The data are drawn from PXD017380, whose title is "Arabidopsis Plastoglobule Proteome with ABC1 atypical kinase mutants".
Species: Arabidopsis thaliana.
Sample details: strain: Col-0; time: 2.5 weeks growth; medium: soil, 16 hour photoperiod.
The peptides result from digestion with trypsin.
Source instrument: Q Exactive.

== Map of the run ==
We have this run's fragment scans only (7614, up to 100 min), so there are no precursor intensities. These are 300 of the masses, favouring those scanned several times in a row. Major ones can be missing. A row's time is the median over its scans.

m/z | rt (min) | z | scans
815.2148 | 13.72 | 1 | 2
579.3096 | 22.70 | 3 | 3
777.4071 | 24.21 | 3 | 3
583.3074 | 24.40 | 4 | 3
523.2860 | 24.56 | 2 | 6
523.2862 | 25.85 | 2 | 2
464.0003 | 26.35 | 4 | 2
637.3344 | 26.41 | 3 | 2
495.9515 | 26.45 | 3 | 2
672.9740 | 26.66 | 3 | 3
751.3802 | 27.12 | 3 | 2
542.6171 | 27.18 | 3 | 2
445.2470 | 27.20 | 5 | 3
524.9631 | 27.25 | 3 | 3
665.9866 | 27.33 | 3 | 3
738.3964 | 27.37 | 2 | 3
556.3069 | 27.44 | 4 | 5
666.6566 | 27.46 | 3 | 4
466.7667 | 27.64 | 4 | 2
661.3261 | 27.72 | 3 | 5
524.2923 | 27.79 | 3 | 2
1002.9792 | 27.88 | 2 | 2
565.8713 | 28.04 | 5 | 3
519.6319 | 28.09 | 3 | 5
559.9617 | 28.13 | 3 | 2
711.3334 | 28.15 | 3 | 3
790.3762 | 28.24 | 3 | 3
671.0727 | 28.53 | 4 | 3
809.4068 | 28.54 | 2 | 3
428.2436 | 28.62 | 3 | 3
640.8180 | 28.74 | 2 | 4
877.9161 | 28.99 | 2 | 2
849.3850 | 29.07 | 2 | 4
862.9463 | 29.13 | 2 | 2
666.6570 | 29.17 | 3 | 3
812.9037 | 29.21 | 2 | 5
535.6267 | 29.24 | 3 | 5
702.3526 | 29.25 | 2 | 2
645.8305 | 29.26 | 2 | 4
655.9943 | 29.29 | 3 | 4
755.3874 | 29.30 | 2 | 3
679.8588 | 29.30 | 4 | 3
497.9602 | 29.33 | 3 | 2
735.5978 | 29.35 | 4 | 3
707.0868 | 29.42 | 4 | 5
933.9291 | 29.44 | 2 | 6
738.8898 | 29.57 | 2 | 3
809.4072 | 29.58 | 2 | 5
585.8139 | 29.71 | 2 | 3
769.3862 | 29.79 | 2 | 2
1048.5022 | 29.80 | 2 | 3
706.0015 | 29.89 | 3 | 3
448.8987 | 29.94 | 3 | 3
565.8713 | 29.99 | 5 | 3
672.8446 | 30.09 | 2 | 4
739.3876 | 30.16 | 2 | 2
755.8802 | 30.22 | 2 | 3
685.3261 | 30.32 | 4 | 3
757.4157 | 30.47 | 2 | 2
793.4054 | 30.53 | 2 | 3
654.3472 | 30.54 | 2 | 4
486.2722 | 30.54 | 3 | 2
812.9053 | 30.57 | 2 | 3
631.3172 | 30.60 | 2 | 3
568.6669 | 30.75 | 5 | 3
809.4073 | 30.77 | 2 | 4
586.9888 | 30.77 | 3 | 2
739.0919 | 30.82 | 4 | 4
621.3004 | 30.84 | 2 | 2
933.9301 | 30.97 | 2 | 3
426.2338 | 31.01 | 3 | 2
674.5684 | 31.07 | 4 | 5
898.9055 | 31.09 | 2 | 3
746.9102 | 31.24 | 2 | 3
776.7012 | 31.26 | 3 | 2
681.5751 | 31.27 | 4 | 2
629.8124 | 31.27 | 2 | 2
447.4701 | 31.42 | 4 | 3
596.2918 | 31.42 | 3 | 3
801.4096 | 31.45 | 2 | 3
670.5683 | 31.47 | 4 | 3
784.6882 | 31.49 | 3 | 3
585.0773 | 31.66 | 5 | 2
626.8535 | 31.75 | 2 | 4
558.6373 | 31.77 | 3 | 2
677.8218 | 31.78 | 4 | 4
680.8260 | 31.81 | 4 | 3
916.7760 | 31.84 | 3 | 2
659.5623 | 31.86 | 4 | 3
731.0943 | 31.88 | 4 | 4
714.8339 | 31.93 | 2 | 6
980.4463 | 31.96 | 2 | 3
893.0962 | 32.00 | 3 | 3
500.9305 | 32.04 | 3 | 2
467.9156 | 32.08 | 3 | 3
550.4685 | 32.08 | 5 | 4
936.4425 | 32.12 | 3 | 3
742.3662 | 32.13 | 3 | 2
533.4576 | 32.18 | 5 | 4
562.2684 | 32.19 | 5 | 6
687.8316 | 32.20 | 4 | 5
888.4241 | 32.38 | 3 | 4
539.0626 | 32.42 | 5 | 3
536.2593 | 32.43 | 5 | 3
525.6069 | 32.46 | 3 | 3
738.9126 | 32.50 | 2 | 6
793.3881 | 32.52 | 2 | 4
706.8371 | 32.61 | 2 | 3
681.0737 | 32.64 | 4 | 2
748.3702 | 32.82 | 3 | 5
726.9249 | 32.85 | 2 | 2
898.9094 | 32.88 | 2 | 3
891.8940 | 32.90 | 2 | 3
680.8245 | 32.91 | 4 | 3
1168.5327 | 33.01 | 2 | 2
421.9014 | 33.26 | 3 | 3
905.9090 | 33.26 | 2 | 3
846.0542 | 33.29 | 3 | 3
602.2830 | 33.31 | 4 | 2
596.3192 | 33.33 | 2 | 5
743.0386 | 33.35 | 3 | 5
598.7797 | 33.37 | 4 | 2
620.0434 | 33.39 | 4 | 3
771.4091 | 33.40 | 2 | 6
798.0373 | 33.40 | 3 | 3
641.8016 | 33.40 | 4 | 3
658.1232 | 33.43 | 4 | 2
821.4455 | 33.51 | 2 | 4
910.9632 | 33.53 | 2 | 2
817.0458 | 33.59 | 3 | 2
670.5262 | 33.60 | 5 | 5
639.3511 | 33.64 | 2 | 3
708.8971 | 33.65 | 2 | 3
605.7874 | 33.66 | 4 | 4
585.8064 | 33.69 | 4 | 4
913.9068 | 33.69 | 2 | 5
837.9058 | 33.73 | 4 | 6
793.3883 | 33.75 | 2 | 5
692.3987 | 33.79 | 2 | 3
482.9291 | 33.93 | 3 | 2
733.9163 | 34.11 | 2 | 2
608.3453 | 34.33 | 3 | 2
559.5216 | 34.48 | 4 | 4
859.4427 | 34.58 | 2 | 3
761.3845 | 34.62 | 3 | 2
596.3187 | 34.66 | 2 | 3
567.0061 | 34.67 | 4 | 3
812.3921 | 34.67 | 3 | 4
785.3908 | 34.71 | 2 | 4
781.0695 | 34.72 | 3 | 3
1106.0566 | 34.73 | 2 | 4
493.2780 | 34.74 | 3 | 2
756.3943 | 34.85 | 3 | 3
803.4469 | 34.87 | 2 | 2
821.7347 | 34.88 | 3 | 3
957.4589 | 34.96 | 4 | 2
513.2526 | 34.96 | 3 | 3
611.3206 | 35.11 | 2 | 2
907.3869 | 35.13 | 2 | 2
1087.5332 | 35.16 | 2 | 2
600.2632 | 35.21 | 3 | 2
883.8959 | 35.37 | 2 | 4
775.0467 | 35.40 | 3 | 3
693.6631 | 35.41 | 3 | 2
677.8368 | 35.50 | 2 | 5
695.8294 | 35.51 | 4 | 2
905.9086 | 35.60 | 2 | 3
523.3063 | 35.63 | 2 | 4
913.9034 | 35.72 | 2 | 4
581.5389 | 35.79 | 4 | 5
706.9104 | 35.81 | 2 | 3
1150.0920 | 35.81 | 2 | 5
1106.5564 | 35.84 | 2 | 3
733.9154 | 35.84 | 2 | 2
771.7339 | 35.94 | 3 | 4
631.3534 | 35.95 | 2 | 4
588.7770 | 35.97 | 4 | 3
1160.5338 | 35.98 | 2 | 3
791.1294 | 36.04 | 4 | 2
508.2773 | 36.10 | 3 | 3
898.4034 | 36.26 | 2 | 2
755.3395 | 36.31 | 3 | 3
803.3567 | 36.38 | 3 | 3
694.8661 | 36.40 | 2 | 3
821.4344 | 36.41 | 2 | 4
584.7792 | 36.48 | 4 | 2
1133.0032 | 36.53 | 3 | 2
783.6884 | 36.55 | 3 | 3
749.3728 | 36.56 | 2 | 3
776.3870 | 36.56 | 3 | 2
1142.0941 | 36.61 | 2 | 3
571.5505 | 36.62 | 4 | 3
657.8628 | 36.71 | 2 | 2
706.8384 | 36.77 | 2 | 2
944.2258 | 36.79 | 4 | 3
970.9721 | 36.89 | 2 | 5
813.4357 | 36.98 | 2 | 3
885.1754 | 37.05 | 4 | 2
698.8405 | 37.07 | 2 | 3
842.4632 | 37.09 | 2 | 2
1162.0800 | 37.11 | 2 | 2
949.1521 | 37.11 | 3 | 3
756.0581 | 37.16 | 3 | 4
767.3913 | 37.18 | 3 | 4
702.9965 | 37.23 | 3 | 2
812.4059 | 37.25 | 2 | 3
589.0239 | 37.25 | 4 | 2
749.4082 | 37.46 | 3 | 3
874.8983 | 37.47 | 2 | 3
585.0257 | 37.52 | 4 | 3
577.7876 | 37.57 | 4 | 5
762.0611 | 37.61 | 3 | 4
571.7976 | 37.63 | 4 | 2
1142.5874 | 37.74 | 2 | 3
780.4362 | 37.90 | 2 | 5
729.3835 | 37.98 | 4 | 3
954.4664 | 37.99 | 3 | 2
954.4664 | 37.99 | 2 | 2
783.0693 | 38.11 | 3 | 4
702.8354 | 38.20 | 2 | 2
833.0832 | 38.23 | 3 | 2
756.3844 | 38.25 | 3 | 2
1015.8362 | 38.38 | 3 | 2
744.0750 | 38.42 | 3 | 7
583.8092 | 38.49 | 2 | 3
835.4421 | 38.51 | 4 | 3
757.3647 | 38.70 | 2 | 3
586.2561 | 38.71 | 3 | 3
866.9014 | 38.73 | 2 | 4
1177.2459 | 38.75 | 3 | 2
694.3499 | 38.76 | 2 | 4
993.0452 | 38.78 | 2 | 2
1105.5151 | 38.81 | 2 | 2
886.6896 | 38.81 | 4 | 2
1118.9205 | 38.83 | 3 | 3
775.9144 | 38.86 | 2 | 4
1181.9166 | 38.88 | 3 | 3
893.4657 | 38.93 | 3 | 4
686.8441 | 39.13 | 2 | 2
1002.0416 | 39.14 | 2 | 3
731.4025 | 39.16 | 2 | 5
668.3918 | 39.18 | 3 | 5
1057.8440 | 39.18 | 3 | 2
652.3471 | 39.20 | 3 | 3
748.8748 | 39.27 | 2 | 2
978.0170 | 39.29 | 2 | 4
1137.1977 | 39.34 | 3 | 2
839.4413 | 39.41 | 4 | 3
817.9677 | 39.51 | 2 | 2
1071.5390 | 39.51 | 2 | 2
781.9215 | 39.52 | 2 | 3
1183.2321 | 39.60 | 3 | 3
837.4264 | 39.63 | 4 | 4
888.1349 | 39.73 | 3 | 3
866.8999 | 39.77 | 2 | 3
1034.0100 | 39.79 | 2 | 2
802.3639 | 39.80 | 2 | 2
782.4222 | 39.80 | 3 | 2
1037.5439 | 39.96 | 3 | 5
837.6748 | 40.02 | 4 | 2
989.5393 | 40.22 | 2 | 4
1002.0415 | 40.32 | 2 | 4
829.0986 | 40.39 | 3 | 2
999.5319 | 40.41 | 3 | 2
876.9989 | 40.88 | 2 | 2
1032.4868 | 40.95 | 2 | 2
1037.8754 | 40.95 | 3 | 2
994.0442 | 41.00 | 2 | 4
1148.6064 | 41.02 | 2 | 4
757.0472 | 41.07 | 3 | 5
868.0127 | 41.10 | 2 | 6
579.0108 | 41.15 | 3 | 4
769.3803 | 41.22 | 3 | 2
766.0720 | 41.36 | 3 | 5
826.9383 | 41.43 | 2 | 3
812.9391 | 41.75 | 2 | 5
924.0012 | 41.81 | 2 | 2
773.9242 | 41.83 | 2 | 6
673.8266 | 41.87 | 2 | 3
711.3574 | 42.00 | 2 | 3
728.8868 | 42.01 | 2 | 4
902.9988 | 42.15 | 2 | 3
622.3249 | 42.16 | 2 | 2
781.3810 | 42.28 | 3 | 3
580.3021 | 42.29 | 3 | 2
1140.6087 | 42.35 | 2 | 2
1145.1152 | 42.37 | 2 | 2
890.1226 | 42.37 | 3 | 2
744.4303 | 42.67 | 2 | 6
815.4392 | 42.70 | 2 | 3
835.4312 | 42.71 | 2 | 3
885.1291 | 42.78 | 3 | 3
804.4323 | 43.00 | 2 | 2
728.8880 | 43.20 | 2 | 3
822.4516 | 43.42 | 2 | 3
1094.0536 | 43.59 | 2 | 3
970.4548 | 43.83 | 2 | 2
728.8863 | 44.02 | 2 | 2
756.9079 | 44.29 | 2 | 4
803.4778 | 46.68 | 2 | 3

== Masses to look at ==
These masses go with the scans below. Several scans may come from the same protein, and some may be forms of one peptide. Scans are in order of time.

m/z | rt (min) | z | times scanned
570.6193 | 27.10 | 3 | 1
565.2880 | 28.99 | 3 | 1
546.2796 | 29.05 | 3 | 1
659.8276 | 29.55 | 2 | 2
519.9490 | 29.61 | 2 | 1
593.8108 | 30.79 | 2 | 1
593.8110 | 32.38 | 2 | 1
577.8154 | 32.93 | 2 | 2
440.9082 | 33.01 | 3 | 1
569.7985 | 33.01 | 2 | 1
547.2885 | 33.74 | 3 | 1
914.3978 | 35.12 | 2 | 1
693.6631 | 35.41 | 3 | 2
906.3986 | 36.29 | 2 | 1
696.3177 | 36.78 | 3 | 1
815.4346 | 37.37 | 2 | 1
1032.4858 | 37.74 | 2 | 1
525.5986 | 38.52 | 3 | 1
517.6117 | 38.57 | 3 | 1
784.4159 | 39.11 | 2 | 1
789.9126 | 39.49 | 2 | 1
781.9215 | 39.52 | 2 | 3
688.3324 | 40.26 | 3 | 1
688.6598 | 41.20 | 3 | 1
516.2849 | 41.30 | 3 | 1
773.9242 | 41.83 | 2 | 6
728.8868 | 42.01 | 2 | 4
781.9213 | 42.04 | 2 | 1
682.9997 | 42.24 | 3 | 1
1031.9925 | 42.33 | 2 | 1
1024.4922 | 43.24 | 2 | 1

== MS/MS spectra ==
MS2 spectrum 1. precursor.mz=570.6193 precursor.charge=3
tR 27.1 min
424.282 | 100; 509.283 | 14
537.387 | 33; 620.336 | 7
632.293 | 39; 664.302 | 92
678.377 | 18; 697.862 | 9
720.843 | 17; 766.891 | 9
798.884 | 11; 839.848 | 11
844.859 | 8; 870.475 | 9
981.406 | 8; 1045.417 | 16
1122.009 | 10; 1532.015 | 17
Peak identities: 664.30 = y11(2+) | 632.29 = y11-CH4SO(2+) | 720.84 = y12(2+) | 1045.42 = y9 | 798.88 = y14(2+)
ID: LGVIPK[Carbamidomethyl]YAGDESEM[Oxidation]K
Reliability: 0.40
Other candidates: another sequence or form 0.60
Protein: Probable carotenoid cleavage dioxygenase 4, chloroplastic (CCD4, O49675), if the peptide is right

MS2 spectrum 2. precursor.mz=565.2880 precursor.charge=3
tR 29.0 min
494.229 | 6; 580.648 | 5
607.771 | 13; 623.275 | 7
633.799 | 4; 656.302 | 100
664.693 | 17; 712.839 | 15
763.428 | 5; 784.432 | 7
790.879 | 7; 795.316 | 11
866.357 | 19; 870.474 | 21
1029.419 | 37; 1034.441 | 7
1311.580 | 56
Peak identities: 656.30 = y11(2+) | 1311.58 = y11 | 1029.42 = y9 | 866.36 = y8 | 712.84 = y12(2+) | 607.77 = y10(2+) | 795.32 = y7 | 623.28 = y5 | 790.88 = y14(2+) | 494.23 = y4
ID: LGVIPK[Carbamidomethyl]YAGDESEMK
Reliability: 0.90
Other candidates: none close
Protein: Probable carotenoid cleavage dioxygenase 4, chloroplastic (CCD4, O49675)

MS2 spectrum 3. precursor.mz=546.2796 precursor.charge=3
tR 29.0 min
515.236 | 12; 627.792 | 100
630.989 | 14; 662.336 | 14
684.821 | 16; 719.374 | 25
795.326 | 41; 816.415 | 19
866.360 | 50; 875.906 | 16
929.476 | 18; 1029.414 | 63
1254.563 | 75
Compared with scan 2, the neutral mass is about 57.03 Da lighter. The peaks in common include scan 2's y7, y8 and y9. Shifted by that mass, divided by the ion's charge: scan 2's y11 to 1254.56, y11(2+) to 627.79.
Peak identities: 627.79 = y11(2+) | 1254.56 = y11 | 1029.41 = y9 | 866.36 = y8 | 795.33 = y7
ID: LGVIPKYAGDESEMK
Reliability: 0.90
Other candidates: none close
Protein: Probable carotenoid cleavage dioxygenase 4, chloroplastic (CCD4, O49675)

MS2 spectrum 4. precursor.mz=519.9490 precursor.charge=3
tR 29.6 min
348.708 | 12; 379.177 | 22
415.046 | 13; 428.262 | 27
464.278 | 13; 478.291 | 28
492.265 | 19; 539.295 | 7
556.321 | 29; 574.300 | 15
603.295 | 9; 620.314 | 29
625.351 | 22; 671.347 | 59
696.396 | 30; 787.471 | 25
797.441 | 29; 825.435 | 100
Peak identities: 825.44 = b7 | 696.40 = b6 | 556.32 = y5-CH4SO | 797.44 = a7 | 620.31 = y5 | 478.29 = b4 | 428.26 = y4-CH4SO | 379.18 = y3 | 625.35 = b5 | 492.27 = y4 | 603.30 = y5-NH3
ID: RHAIFAEIQLGM[Oxidation]R
Reliability: 0.99
Other candidates: none close
Protein: Probable carotenoid cleavage dioxygenase 4, chloroplastic (CCD4, O49675)

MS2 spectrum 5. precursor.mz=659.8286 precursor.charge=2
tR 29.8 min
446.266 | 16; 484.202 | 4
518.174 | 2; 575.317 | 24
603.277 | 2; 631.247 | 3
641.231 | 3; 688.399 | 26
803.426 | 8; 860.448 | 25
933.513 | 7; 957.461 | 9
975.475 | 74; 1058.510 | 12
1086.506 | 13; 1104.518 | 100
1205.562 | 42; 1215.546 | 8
Peak identities: 1104.52 = y10 | 975.48 = y9 | 1205.56 = y11 | 688.40 = y6 | 860.45 = y8 | 575.32 = y5 | 1086.51 = y10-H2O | 957.46 = y9-H2O | 803.43 = y7
ID: LTES[Formyl]GDIETIGR
Reliability: 0.90
Other candidates: none close
Protein: Probable carotenoid cleavage dioxygenase 4, chloroplastic (CCD4, O49675)

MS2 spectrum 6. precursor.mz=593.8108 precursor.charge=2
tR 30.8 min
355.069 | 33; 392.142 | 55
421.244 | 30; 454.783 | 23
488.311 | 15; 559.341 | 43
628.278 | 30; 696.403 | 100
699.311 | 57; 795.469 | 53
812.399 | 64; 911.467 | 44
Peak identities: 696.40 = y6 | 812.40 = b7 | 699.31 = b6 | 392.14 = b3 | 795.47 = y7 | 911.47 = b8 | 559.34 = y5 | 628.28 = b5 | 454.78 = y8(2+) | 488.31 = y4
ID: M[Dioxidation]DLVHALVEK
Reliability: 0.85
Other candidates: another sequence or form 0.15
Protein: Probable carotenoid cleavage dioxygenase 4, chloroplastic (CCD4, O49675)

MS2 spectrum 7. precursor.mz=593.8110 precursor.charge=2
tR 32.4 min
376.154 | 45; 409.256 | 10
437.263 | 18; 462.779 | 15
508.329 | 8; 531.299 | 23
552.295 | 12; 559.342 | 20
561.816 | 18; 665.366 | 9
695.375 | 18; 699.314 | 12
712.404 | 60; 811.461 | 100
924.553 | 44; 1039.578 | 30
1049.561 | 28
Peak identities: 811.46 = y7 | 712.40 = y6 | 376.15 = b3 | 924.55 = y8 | 1039.58 = y9 | 559.34 = y5 | 695.38 = y6-NH3 | 561.82 = prec-CH4SO(2+) | 462.78 = y8(2+) | 699.31 = b6
ID: M[Oxidation]DLVH[Oxidation]ALVEK
Reliability: 0.90
Other candidates: none close
Protein: Probable carotenoid cleavage dioxygenase 4, chloroplastic (CCD4, O49675)

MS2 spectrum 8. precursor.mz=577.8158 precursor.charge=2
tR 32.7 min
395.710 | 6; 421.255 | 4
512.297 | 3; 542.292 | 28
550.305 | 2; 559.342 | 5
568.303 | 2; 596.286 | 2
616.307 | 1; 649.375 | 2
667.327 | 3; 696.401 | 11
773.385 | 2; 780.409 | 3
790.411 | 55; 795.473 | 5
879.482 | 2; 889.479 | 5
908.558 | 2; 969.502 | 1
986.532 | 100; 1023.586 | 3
Compared with scan 6, the neutral mass is about 31.99 Da lighter. Recurring here: scan 6's y5, y6 and y7. Shifted by that mass: scan 6's b5 to 596.29, b6 to 667.33, b7 to 780.41, b8 to 879.48.
Peak identities: 696.40 = y6 | 795.47 = y7 | 559.34 = y5 | 667.33 = b6 | 1023.59 = y9 | 780.41 = b7 | 512.30 = y9(2+) | 879.48 = b8 | 596.29 = b5 | 908.56 = y8
ID: MDLVHALVEK
Reliability: 0.99
Other candidates: none close
Protein: Probable carotenoid cleavage dioxygenase 4, chloroplastic (CCD4, O49675)

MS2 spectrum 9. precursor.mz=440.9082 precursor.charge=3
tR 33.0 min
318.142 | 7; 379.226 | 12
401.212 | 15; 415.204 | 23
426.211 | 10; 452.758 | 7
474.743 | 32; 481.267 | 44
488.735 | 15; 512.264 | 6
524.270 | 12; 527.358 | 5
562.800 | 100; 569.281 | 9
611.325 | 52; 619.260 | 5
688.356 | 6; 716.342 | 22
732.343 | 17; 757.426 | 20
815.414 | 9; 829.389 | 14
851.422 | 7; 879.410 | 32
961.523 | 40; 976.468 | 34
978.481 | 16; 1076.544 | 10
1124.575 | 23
Peak identities: 562.80 = y9(2+) | 611.33 = y10(2+) | 481.27 = y8(2+) | 961.52 = y8 | 1124.58 = y9 | 757.43 = y6 | 379.23 = y6(2+) | 452.76 = y7(2+) | 512.26 = FH[Carbamidomethyl]GL internal
ID: VPYGFH[Carbamidomethyl]GLFVK
Reliability: 0.60
Other candidates: VPYGFHGLFVK[Carbamidomethyl] 0.10; another sequence or form 0.30
The fragments leave the site open.
Protein: Probable carotenoid cleavage dioxygenase 4, chloroplastic (CCD4, O49675), if the peptide is right

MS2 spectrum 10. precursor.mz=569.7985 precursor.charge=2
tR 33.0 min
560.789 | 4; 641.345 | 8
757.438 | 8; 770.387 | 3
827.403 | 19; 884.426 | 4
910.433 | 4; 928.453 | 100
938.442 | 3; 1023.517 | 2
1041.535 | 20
Peak identities: 928.45 = y8 | 1041.54 = y9 | 827.40 = y7 | 641.35 = y5 | 910.43 = y8-H2O | 560.79 = prec-H2O(2+) | 770.39 = y6 | 1023.52 = y9-H2O
ID: PITGETFAFR
Reliability: 0.99
Other candidates: none close
Protein: Probable carotenoid cleavage dioxygenase 4, chloroplastic (CCD4, O49675)

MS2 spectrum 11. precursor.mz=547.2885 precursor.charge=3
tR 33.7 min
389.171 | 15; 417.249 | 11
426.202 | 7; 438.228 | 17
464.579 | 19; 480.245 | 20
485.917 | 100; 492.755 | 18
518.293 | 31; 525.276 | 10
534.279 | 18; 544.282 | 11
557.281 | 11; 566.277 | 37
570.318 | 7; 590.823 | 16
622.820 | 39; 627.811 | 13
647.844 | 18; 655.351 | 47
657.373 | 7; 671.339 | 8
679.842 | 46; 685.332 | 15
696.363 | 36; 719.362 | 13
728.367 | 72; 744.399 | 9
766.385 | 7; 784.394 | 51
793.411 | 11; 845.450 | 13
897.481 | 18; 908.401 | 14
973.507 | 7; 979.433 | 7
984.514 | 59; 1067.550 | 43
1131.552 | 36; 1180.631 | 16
Peak identities: 485.92 = y12(3+) | 728.37 = y12(2+) | 984.51 = y8 | 784.39 = y6 | 655.35 = y5 | 679.84 = y11(2+) | 1067.55 = y9-CH4SO | 622.82 = y10(2+) | 566.28 = y9(2+) | 696.36 = y12-CH4SO(2+) | 1131.55 = y9 | 518.29 = y4 | 492.76 = y8(2+) | 897.48 = y7 | 647.84 = y11-CH4SO(2+) | 534.28 = y9-CH4SO(2+) | 590.82 = y10-CH4SO(2+) | 1180.63 = y10-CH4SO | 719.36 = y12-H2O(2+) | 417.25 = y3 | 766.39 = y6-H2O
ID: IAPNIM[Oxidation]SIEHTLER
Reliability: 0.99
Other candidates: none close
Protein: Probable carotenoid cleavage dioxygenase 4, chloroplastic (CCD4, O49675)

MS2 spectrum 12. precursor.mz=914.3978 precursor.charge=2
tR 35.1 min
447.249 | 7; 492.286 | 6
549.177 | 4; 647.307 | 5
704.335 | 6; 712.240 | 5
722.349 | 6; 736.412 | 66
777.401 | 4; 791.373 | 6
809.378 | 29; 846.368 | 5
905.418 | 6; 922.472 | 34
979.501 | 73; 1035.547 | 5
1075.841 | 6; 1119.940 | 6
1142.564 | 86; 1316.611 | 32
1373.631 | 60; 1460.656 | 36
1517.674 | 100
Peak identities: 1517.67 = y14 | 1142.56 = y10 | 979.50 = y9 | 736.41 = y6 | 1373.63 = y12 | 1460.66 = y13 | 922.47 = y8 | 1316.61 = y11 | 492.29 = y4
ID: M[Oxidation]YGSGC[Propionamide]YGGEPFFVAR
Reliability: 0.90
Other candidates: none close
Protein: Probable carotenoid cleavage dioxygenase 4, chloroplastic (CCD4, O49675)

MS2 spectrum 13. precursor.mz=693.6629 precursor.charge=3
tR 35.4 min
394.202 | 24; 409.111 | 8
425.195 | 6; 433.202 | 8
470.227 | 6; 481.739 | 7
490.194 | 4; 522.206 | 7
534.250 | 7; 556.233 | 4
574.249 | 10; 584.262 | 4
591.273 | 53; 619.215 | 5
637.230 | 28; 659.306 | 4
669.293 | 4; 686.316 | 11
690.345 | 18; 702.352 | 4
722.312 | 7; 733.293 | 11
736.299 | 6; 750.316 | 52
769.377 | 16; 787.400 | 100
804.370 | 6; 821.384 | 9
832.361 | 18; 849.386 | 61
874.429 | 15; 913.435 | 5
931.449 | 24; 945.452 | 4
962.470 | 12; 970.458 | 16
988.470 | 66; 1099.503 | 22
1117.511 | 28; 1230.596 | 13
Peak identities: 787.40 = y8 | 988.47 = y11 | 849.39 = b7 | 591.27 = y6 | 750.32 = b6 | 637.23 = b5 | 1117.51 = y12 | 394.20 = y8(2+) | 931.45 = y10 | 1099.50 = y12-H2O | 690.35 = y7 | 832.36 = b7-NH3 | 769.38 = y8-H2O | 970.46 = y11-H2O | 874.43 = y9 | 1230.60 = y13 | 962.47 = b8 | 733.29 = b6-NH3 | 686.32 = b6-CH4SO | 574.25 = y6-NH3 | 433.20 = y4 | 534.25 = y5 | 522.21 = b4 | 470.23 = PVGTD internal | 619.22 = b5-H2O | 913.44 = y10-H2O | 490.19 = NM[Oxidation]LD internal | 945.45 = b8-NH3
ID: M[Oxidation]NM[Oxidation]LDLVLEGGSPVGTDNGK
Reliability: 0.99
Other candidates: none close
Protein: Probable carotenoid cleavage dioxygenase 4, chloroplastic (CCD4, O49675)

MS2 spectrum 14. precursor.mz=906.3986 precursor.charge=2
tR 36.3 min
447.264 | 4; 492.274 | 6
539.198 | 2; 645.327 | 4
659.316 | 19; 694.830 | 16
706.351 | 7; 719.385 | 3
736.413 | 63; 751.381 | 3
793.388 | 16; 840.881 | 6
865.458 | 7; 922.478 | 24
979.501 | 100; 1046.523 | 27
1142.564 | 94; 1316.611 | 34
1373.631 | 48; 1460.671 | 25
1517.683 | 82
Relative to scan 12, this peptide measures about 16.00 Da lighter. The peaks in common include that scan's y6, y8, y9, y10, y11, y12, y13 and y14.
Peak identities: 979.50 = y9 | 1142.56 = y10 | 1517.68 = y14 | 736.41 = y6 | 1373.63 = y12 | 1316.61 = y11 | 1460.67 = y13 | 922.48 = y8 | 865.46 = y7 | 840.88 = y15(2+) | 719.39 = y6-NH3
ID: MYGSGC[Propionamide]YGGEPFFVAR
Reliability: 0.90
Other candidates: none close
Protein: Probable carotenoid cleavage dioxygenase 4, chloroplastic (CCD4, O49675)

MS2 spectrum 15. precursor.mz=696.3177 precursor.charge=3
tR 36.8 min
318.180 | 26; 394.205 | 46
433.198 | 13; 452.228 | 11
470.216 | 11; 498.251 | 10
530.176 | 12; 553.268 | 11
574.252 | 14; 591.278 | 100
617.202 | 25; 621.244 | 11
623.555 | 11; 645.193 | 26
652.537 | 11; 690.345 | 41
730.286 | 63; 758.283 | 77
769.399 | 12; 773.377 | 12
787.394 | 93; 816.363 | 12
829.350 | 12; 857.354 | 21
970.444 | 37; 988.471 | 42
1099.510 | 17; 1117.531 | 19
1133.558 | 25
Relative to scan 13, this peptide measures about 7.96 Da heavier. The peaks in common include scan 13's y4, y6, y7, y8, y8(2+), y11 and y12. Shifted by that mass: scan 13's b5 to 645.19, b6 to 758.28, b7 to 857.35, b8 to 970.44.
Peak identities: 591.28 = y6 | 787.39 = y8 | 758.28 = b6 | 730.29 = a6 | 394.21 = y8(2+) | 988.47 = y11 | 690.35 = y7 | 970.44 = b8 | 645.19 = b5 | 318.18 = y3 | 617.20 = a5 | 857.35 = b7 | 1117.53 = y12 | 1099.51 = y12-H2O | 574.25 = y6-NH3 | 433.20 = y4 | 769.40 = y8-H2O
ID: MNM[Oxidation]LDLVLEGGSPVGTDNGK with an aluminium ion in place of three protons (+23.958 Da); the site is not settled
Reliability: 0.55
Other candidates: M[Oxidation]NMLDLVLEGGSPVGTDNGK with an aluminium ion in place of three protons (+23.958 Da); the site is not settled 0.35
The fragments leave the site open.
Protein: Probable carotenoid cleavage dioxygenase 4, chloroplastic (CCD4, O49675)

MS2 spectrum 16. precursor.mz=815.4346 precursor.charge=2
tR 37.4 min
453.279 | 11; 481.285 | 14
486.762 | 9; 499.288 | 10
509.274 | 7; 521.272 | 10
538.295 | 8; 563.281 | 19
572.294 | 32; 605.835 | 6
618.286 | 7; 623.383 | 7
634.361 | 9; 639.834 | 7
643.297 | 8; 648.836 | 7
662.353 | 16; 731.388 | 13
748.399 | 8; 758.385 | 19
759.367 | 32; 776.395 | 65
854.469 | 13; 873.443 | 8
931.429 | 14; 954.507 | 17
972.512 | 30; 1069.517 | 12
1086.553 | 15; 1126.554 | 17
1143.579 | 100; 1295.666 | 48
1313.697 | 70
Peak identities: 1143.58 = b11 | 1313.70 = b13 | 776.40 = b7 | 1295.67 = b13-H2O | 759.37 = b7-NH3 | 972.51 = b9 | 758.39 = b7-H2O | 954.51 = b9-H2O | 1126.55 = b11-NH3 | 662.35 = b6 | 1086.55 = b10 | 481.29 = b5-H2O | 854.47 = y9 | 1069.52 = b10-NH3 | 499.29 = b5 | 748.40 = a7 | 538.30 = PVNGIG internal | 873.44 = b8
ID: VLTGQYNPVNGIGLAN
Reliability: 0.99
Other candidates: none close
Protein: Probable carotenoid cleavage dioxygenase 4, chloroplastic (CCD4, O49675)

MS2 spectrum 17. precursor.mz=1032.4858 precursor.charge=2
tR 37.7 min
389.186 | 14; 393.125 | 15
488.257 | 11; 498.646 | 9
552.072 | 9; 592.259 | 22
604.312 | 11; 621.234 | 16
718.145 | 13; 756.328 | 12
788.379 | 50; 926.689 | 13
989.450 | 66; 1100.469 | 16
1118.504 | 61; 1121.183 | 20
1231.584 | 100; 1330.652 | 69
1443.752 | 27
Peak identities: 1231.58 = y13 | 1330.65 = y14 | 989.45 = y11 | 1118.50 = y12 | 788.38 = y8 | 1443.75 = y15 | 592.26 = y6 | 1100.47 = y12-H2O | 621.23 = b5 | 393.13 = b3
ID: MNM[Oxidation]LDLVLEGGSPVGTDN[Deamidated]GK
Reliability: 0.55
Other candidates: M[Oxidation]NMLDLVLEGGSPVGTDN[Deamidated]GK 0.35; another sequence or form 0.10
The fragments leave the site open.
Protein: Probable carotenoid cleavage dioxygenase 4, chloroplastic (CCD4, O49675)

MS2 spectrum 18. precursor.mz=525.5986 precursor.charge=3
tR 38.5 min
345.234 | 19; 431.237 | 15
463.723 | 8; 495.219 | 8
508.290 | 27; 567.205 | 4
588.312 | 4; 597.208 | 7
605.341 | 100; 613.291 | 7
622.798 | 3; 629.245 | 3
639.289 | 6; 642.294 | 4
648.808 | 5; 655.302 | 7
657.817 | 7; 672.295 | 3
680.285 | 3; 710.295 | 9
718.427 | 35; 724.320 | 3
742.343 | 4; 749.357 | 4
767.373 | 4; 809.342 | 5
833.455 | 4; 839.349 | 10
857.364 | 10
Peak identities: 605.34 = y5 | 718.43 = y6 | 508.29 = y4 | 839.35 = b8-H2O | 857.36 = b8 | 657.82 = y12(2+) | 613.29 = y11-H2O(2+) | 655.30 = b6 | 648.81 = y12-H2O(2+) | 833.46 = y7 | 588.31 = y5-NH3 | 742.34 = b7 | 724.32 = b7-H2O
ID: LFALGESDLPYAVR, carrying an aluminium ion in place of three protons (+23.958 Da) at an undetermined site
Reliability: 0.40
Other candidates: another sequence or form 0.60
Protein: Probable carotenoid cleavage dioxygenase 4, chloroplastic (CCD4, O49675), if the peptide is right

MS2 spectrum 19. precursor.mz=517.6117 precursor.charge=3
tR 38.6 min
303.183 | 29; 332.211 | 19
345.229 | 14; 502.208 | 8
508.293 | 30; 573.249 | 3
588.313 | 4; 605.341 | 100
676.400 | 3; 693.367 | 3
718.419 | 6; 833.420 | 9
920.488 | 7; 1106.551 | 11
Peak identities: 605.34 = y5 | 508.29 = y4 | 345.23 = y3 | 1106.55 = y10 | 833.42 = b8 | 920.49 = y8 | 718.42 = y6 | 588.31 = y5-NH3
ID: LFALGESDLPYAVR
Reliability: 0.90
Other candidates: none close
Protein: Probable carotenoid cleavage dioxygenase 4, chloroplastic (CCD4, O49675)

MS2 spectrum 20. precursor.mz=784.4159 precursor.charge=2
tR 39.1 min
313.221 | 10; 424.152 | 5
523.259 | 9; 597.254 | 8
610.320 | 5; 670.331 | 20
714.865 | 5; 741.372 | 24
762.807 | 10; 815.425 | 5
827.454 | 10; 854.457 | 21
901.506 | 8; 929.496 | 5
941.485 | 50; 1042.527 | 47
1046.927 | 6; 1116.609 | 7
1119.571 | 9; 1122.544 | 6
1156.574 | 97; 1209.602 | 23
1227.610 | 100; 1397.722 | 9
Peak identities: 1227.61 = y11 | 1156.57 = y10 | 941.49 = y8 | 1042.53 = y9 | 741.37 = y6 | 1209.60 = y11-H2O | 854.46 = y7 | 670.33 = y5 | 827.45 = b9 | 1397.72 = y13 | 523.26 = y4 | 610.32 = b7-NH3
ID: GIGLANTSLAFFSNR
Reliability: 0.99
Other candidates: none close
Protein: Probable carotenoid cleavage dioxygenase 4, chloroplastic (CCD4, O49675)

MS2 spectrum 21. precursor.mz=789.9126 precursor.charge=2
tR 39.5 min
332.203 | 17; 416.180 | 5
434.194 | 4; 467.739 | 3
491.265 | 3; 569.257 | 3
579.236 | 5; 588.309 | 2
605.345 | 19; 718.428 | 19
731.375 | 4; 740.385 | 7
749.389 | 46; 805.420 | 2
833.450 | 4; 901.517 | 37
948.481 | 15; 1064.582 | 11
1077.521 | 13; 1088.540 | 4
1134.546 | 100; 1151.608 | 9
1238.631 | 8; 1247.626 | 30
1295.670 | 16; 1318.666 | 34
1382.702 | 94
Against scan 19, the neutral mass is about 28.00 Da heavier. Shared peaks include that scan's y5 and y6. Shifted by that mass: scan 19's y8 to 948.48, y10 to 1134.55.
Peak identities: 1134.55 = y10 | 1318.67 = y12 | 1247.63 = y11 | 718.43 = y6 | 605.35 = y5 | 332.20 = b3 | 948.48 = y8 | 1077.52 = y9 | 833.45 = y7 | 491.27 = y4-NH3 | 588.31 = y5-NH3
ID: LFALGES[Formyl]DLPYAVR
Reliability: 0.90
Other candidates: none close
Protein: Probable carotenoid cleavage dioxygenase 4, chloroplastic (CCD4, O49675)

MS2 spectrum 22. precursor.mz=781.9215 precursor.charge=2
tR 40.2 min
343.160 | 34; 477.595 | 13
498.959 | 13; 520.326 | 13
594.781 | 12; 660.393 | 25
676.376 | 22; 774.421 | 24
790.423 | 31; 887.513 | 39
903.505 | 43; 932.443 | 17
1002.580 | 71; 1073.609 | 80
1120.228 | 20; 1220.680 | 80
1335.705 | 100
Peak identities: 1335.71 = y12 | 1220.68 = y11 | 1073.61 = y10 | 1002.58 = y9 | 903.51 = y8 | 343.16 = b3 | 790.42 = y7 | 676.38 = y6
ID: NLDFAVINP[Oxidation]AFLGR
Reliability: 0.65
Other candidates: another sequence or form 0.35
Protein: Probable carotenoid cleavage dioxygenase 4, chloroplastic (CCD4, O49675), if the peptide is right

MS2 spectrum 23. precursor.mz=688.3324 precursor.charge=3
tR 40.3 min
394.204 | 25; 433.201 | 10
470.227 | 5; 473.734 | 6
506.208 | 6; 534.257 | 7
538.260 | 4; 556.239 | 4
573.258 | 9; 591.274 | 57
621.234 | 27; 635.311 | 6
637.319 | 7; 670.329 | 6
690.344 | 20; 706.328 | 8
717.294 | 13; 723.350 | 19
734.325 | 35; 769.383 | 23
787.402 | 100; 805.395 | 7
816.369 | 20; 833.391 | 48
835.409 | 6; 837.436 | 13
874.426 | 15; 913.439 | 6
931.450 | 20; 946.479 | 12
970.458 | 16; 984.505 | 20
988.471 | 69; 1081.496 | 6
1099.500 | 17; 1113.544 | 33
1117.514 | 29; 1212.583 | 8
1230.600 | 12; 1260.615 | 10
Relative to scan 13, the neutral mass is about 15.99 Da lighter. Shared peaks include scan 13's y7, y8, y8(2+), y9, y10, y11, y12 and y13. Moved by the same mass: that scan's b4 to 506.21, b5 to 621.23, b6 to 734.33, b7 to 833.39, b8 to 946.48.
Peak identities: 787.40 = y8 | 988.47 = y11 | 591.27 = y6 | 833.39 = b7 | 734.33 = b6 | 1117.51 = y12 | 621.23 = b5 | 394.20 = y8(2+) | 769.38 = y8-H2O | 931.45 = y10 | 816.37 = b7-NH3 | 690.34 = y7 | 1099.50 = y12-H2O | 970.46 = y11-H2O | 874.43 = y9 | 717.29 = b6-NH3 | 1230.60 = y13 | 946.48 = b8 | 433.20 = y4 | 573.26 = y6-H2O | 1212.58 = y13-H2O | 706.33 = a6 | 534.26 = y5 | 805.40 = a7 | 506.21 = b4 | 670.33 = b6-CH4SO | 913.44 = y10-H2O | 470.23 = PVGTD internal
ID: MNM[Oxidation]LDLVLEGGSPVGTDNGK
Reliability: 0.55
Other candidates: M[Oxidation]NMLDLVLEGGSPVGTDNGK 0.45
The fragments leave the site open.
Protein: Probable carotenoid cleavage dioxygenase 4, chloroplastic (CCD4, O49675)

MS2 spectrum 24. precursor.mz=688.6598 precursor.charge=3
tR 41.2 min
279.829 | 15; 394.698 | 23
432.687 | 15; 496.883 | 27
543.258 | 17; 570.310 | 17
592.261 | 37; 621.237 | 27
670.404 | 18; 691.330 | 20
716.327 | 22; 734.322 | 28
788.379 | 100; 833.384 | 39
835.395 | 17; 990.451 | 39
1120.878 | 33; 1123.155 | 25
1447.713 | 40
Peak identities: 788.38 = y8 | 833.38 = b7 | 592.26 = y6 | 734.32 = b6 | 621.24 = b5 | 394.70 = y8(2+) | 691.33 = y7
ID: MNM[Oxidation]LDLVLEGGSPVGTDN[Deamidated]GK
Reliability: 0.45
Other candidates: M[Oxidation]NMLDLVLEGGSPVGTDN[Deamidated]GK 0.40; another sequence or form 0.15
The fragments leave the site open.
Protein: Probable carotenoid cleavage dioxygenase 4, chloroplastic (CCD4, O49675)

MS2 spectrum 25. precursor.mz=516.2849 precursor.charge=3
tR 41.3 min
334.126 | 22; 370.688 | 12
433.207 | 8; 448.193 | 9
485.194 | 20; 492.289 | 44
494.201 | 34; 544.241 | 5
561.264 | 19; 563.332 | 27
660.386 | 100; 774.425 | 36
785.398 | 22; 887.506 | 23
Peak identities: 660.39 = y6 | 492.29 = y4 | 774.43 = y7 | 563.33 = y5 | 887.51 = y8 | 561.26 = b5 | 433.21 = DFAV internal | 544.24 = b5-NH3
ID: NLDFAVINPAFLGR
Reliability: 0.90
Other candidates: none close
Protein: Probable carotenoid cleavage dioxygenase 4, chloroplastic (CCD4, O49675)

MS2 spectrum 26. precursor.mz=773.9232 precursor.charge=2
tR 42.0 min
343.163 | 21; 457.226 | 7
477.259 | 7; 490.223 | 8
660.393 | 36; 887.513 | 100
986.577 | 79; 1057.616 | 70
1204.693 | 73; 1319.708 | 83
Peak identities: 887.51 = y8 | 1319.71 = y12 | 986.58 = y9 | 1204.69 = y11 | 1057.62 = y10 | 660.39 = y6 | 343.16 = b3 | 490.22 = b4
ID: NLDFAVINPAFLGR
Reliability: 0.90
Other candidates: none close
Protein: Probable carotenoid cleavage dioxygenase 4, chloroplastic (CCD4, O49675)

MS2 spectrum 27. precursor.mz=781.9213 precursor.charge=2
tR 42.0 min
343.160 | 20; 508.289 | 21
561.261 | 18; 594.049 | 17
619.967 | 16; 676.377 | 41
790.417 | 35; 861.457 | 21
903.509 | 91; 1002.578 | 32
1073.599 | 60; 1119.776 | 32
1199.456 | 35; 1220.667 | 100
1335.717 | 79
Relative to scan 25, the neutral mass is about 16.00 Da heavier. The peaks in common include that scan's b5. Moved by the same mass: that scan's y6 to 676.38, y7 to 790.42, y8 to 903.51.
Peak identities: 1220.67 = y11 | 903.51 = y8 | 1335.72 = y12 | 1073.60 = y10 | 676.38 = y6 | 790.42 = y7 | 1002.58 = y9 | 343.16 = b3 | 561.26 = b5
ID: NLDFAVINP[Oxidation]AFLGR
Reliability: 0.55
Other candidates: another sequence or form 0.45
Protein: Probable carotenoid cleavage dioxygenase 4, chloroplastic (CCD4, O49675), if the peptide is right

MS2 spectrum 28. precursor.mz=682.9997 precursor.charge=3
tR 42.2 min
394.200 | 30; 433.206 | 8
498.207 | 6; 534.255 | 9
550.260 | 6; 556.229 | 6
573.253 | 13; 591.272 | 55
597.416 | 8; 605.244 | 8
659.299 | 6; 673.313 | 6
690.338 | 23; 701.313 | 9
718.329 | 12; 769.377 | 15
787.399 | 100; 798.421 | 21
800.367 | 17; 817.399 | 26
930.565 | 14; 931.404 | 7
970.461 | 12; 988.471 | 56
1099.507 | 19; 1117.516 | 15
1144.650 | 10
Compared with scan 13, the neutral mass is about 31.99 Da lighter. Shared peaks include that scan's y4, y5, y6, y7, y8, y8(2+), y11 and y12. Moved by the same mass: that scan's b5 to 605.24, b6 to 718.33, b7 to 817.40.
Peak identities: 787.40 = y8 | 988.47 = y11 | 591.27 = y6 | 394.20 = y8(2+) | 817.40 = b7 | 690.34 = y7 | 1099.51 = b10-NH3 | 800.37 = b7-NH3 | 769.38 = y8-H2O | 1117.52 = y12 | 718.33 = b6 | 970.46 = y11-H2O | 534.26 = y5 | 605.24 = b5 | 433.21 = y4 | 550.26 = y12-H2O(2+) | 673.31 = y7-NH3
ID: MNMLDLVLEGGSPVGTDNGK
Reliability: 0.99
Other candidates: none close
Protein: Probable carotenoid cleavage dioxygenase 4, chloroplastic (CCD4, O49675)

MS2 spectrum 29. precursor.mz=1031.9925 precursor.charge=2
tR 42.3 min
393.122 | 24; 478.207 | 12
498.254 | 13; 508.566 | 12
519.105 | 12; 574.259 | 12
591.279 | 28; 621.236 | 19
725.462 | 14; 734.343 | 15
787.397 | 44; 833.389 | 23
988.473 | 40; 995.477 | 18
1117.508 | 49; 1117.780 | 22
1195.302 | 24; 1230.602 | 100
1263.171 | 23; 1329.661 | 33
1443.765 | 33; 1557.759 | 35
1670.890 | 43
Peak identities: 1230.60 = y13 | 1117.51 = y12 | 787.40 = y8 | 1670.89 = y17 | 988.47 = y11 | 1557.76 = y16 | 1329.66 = y14 | 591.28 = y6 | 393.12 = b3 | 833.39 = b7 | 621.24 = b5
ID: MNM[Oxidation]LDLVLEGGSPVGTDNGK
Reliability: 0.50
Other candidates: M[Oxidation]NMLDLVLEGGSPVGTDNGK 0.40
The fragments leave the site open.
Protein: Probable carotenoid cleavage dioxygenase 4, chloroplastic (CCD4, O49675)

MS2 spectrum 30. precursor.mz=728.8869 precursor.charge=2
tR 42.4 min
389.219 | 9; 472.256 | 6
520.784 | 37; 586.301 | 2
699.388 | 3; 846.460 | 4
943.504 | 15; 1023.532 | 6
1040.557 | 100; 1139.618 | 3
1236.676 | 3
Peak identities: 1040.56 = y8 | 520.78 = y8(2+) | 943.50 = y7 | 1023.53 = y8-NH3 | 472.26 = y7(2+) | 846.46 = y6 | 1139.62 = y9 | 699.39 = y5 | 1236.68 = y10 | 586.30 = y4
ID: YGPVPPFLTYFR
Reliability: 0.99
Other candidates: none close
Protein: Probable carotenoid cleavage dioxygenase 4, chloroplastic (CCD4, O49675)

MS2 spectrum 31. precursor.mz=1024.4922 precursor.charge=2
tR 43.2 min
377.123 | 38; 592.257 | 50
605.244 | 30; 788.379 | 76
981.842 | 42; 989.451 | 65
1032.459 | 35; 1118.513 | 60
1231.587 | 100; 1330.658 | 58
Relative to scan 28, the neutral mass is about 0.99 Da heavier. The peaks in common include scan 28's b5. Shifted by that mass: scan 28's y6 to 592.26, y8 to 788.38, y11 to 989.45, y12 to 1118.51.
Peak identities: 1231.59 = y13 | 788.38 = y8 | 989.45 = y11 | 1118.51 = y12 | 1330.66 = y14 | 592.26 = y6 | 605.24 = b5
ID: MNMLDLVLEGGSPVGTDN[Deamidated]GK
Reliability: 0.80
Other candidates: another sequence or form 0.20
Protein: Probable carotenoid cleavage dioxygenase 4, chloroplastic (CCD4, O49675), if the peptide is right

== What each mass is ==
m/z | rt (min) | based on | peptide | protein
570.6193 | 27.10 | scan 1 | LGVIPK[Carbamidomethyl]YAGDESEM[Oxidation]K (only a guess) | CCD4, if the peptide is right
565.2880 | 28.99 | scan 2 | LGVIPK[Carbamidomethyl]YAGDESEMK | CCD4
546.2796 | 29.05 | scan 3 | LGVIPKYAGDESEMK | CCD4
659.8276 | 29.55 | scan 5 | LTES[Formyl]GDIETIGR | CCD4
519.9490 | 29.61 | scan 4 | RHAIFAEIQLGM[Oxidation]R | CCD4
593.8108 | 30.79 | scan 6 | M[Dioxidation]DLVHALVEK | CCD4
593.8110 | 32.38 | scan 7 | M[Oxidation]DLVH[Oxidation]ALVEK | CCD4
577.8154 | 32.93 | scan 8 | MDLVHALVEK | CCD4
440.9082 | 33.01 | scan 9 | VPYGFH[Carbamidomethyl]GLFVK (uncertain) | CCD4, if the peptide is right
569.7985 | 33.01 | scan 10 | PITGETFAFR | CCD4
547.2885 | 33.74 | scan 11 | IAPNIM[Oxidation]SIEHTLER | CCD4
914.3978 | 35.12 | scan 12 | M[Oxidation]YGSGC[Propionamide]YGGEPFFVAR | CCD4
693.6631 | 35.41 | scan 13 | M[Oxidation]NM[Oxidation]LDLVLEGGSPVGTDNGK | CCD4
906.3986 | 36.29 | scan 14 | MYGSGC[Propionamide]YGGEPFFVAR | CCD4
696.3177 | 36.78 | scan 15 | MNM[Oxidation]LDLVLEGGSPVGTDNGK with an aluminium ion in place of three protons (+23.958 Da); the site is not settled (site uncertain) | CCD4
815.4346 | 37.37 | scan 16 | VLTGQYNPVNGIGLAN | CCD4
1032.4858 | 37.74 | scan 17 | MNM[Oxidation]LDLVLEGGSPVGTDN[Deamidated]GK (site uncertain) | CCD4
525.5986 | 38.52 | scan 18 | LFALGESDLPYAVR with an aluminium ion in place of three protons (+23.958 Da); the site is not settled (only a guess) | CCD4, if the peptide is right
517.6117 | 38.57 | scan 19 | LFALGESDLPYAVR | CCD4
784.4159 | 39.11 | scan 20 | GIGLANTSLAFFSNR | CCD4
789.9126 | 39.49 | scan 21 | LFALGES[Formyl]DLPYAVR | CCD4
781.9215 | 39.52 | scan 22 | NLDFAVINP[Oxidation]AFLGR (uncertain) | CCD4, if the peptide is right
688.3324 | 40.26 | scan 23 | MNM[Oxidation]LDLVLEGGSPVGTDNGK (site uncertain) | CCD4
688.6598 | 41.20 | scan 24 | MNM[Oxidation]LDLVLEGGSPVGTDN[Deamidated]GK (site uncertain) | CCD4
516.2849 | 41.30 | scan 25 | NLDFAVINPAFLGR | CCD4
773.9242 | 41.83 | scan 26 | NLDFAVINPAFLGR | CCD4
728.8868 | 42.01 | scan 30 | YGPVPPFLTYFR | CCD4
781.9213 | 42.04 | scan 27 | NLDFAVINP[Oxidation]AFLGR (uncertain) | CCD4, if the peptide is right
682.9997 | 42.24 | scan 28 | MNMLDLVLEGGSPVGTDNGK | CCD4
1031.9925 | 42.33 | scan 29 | MNM[Oxidation]LDLVLEGGSPVGTDNGK (site uncertain) | CCD4
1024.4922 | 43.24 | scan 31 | MNMLDLVLEGGSPVGTDN[Deamidated]GK (uncertain) | CCD4, if the peptide is right

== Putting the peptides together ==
- Scans 2, 3, 4, 5, 6, 7, 8, 10, 11, 12, 13, 14, 15, 16, 17, 19, 20, 21, 23, 24, 25, 26, 28, 29 and 30: 13 peptides of Probable carotenoid cleavage dioxygenase 4, chloroplastic (CCD4, O49675). These scans cover residues 223-273, 292-313, 343-375, 379-393, 420-443, 462-475 and 513-528 of its 595 residues. Scans 1, 9, 18, 22, 27 and 31 may belong here too.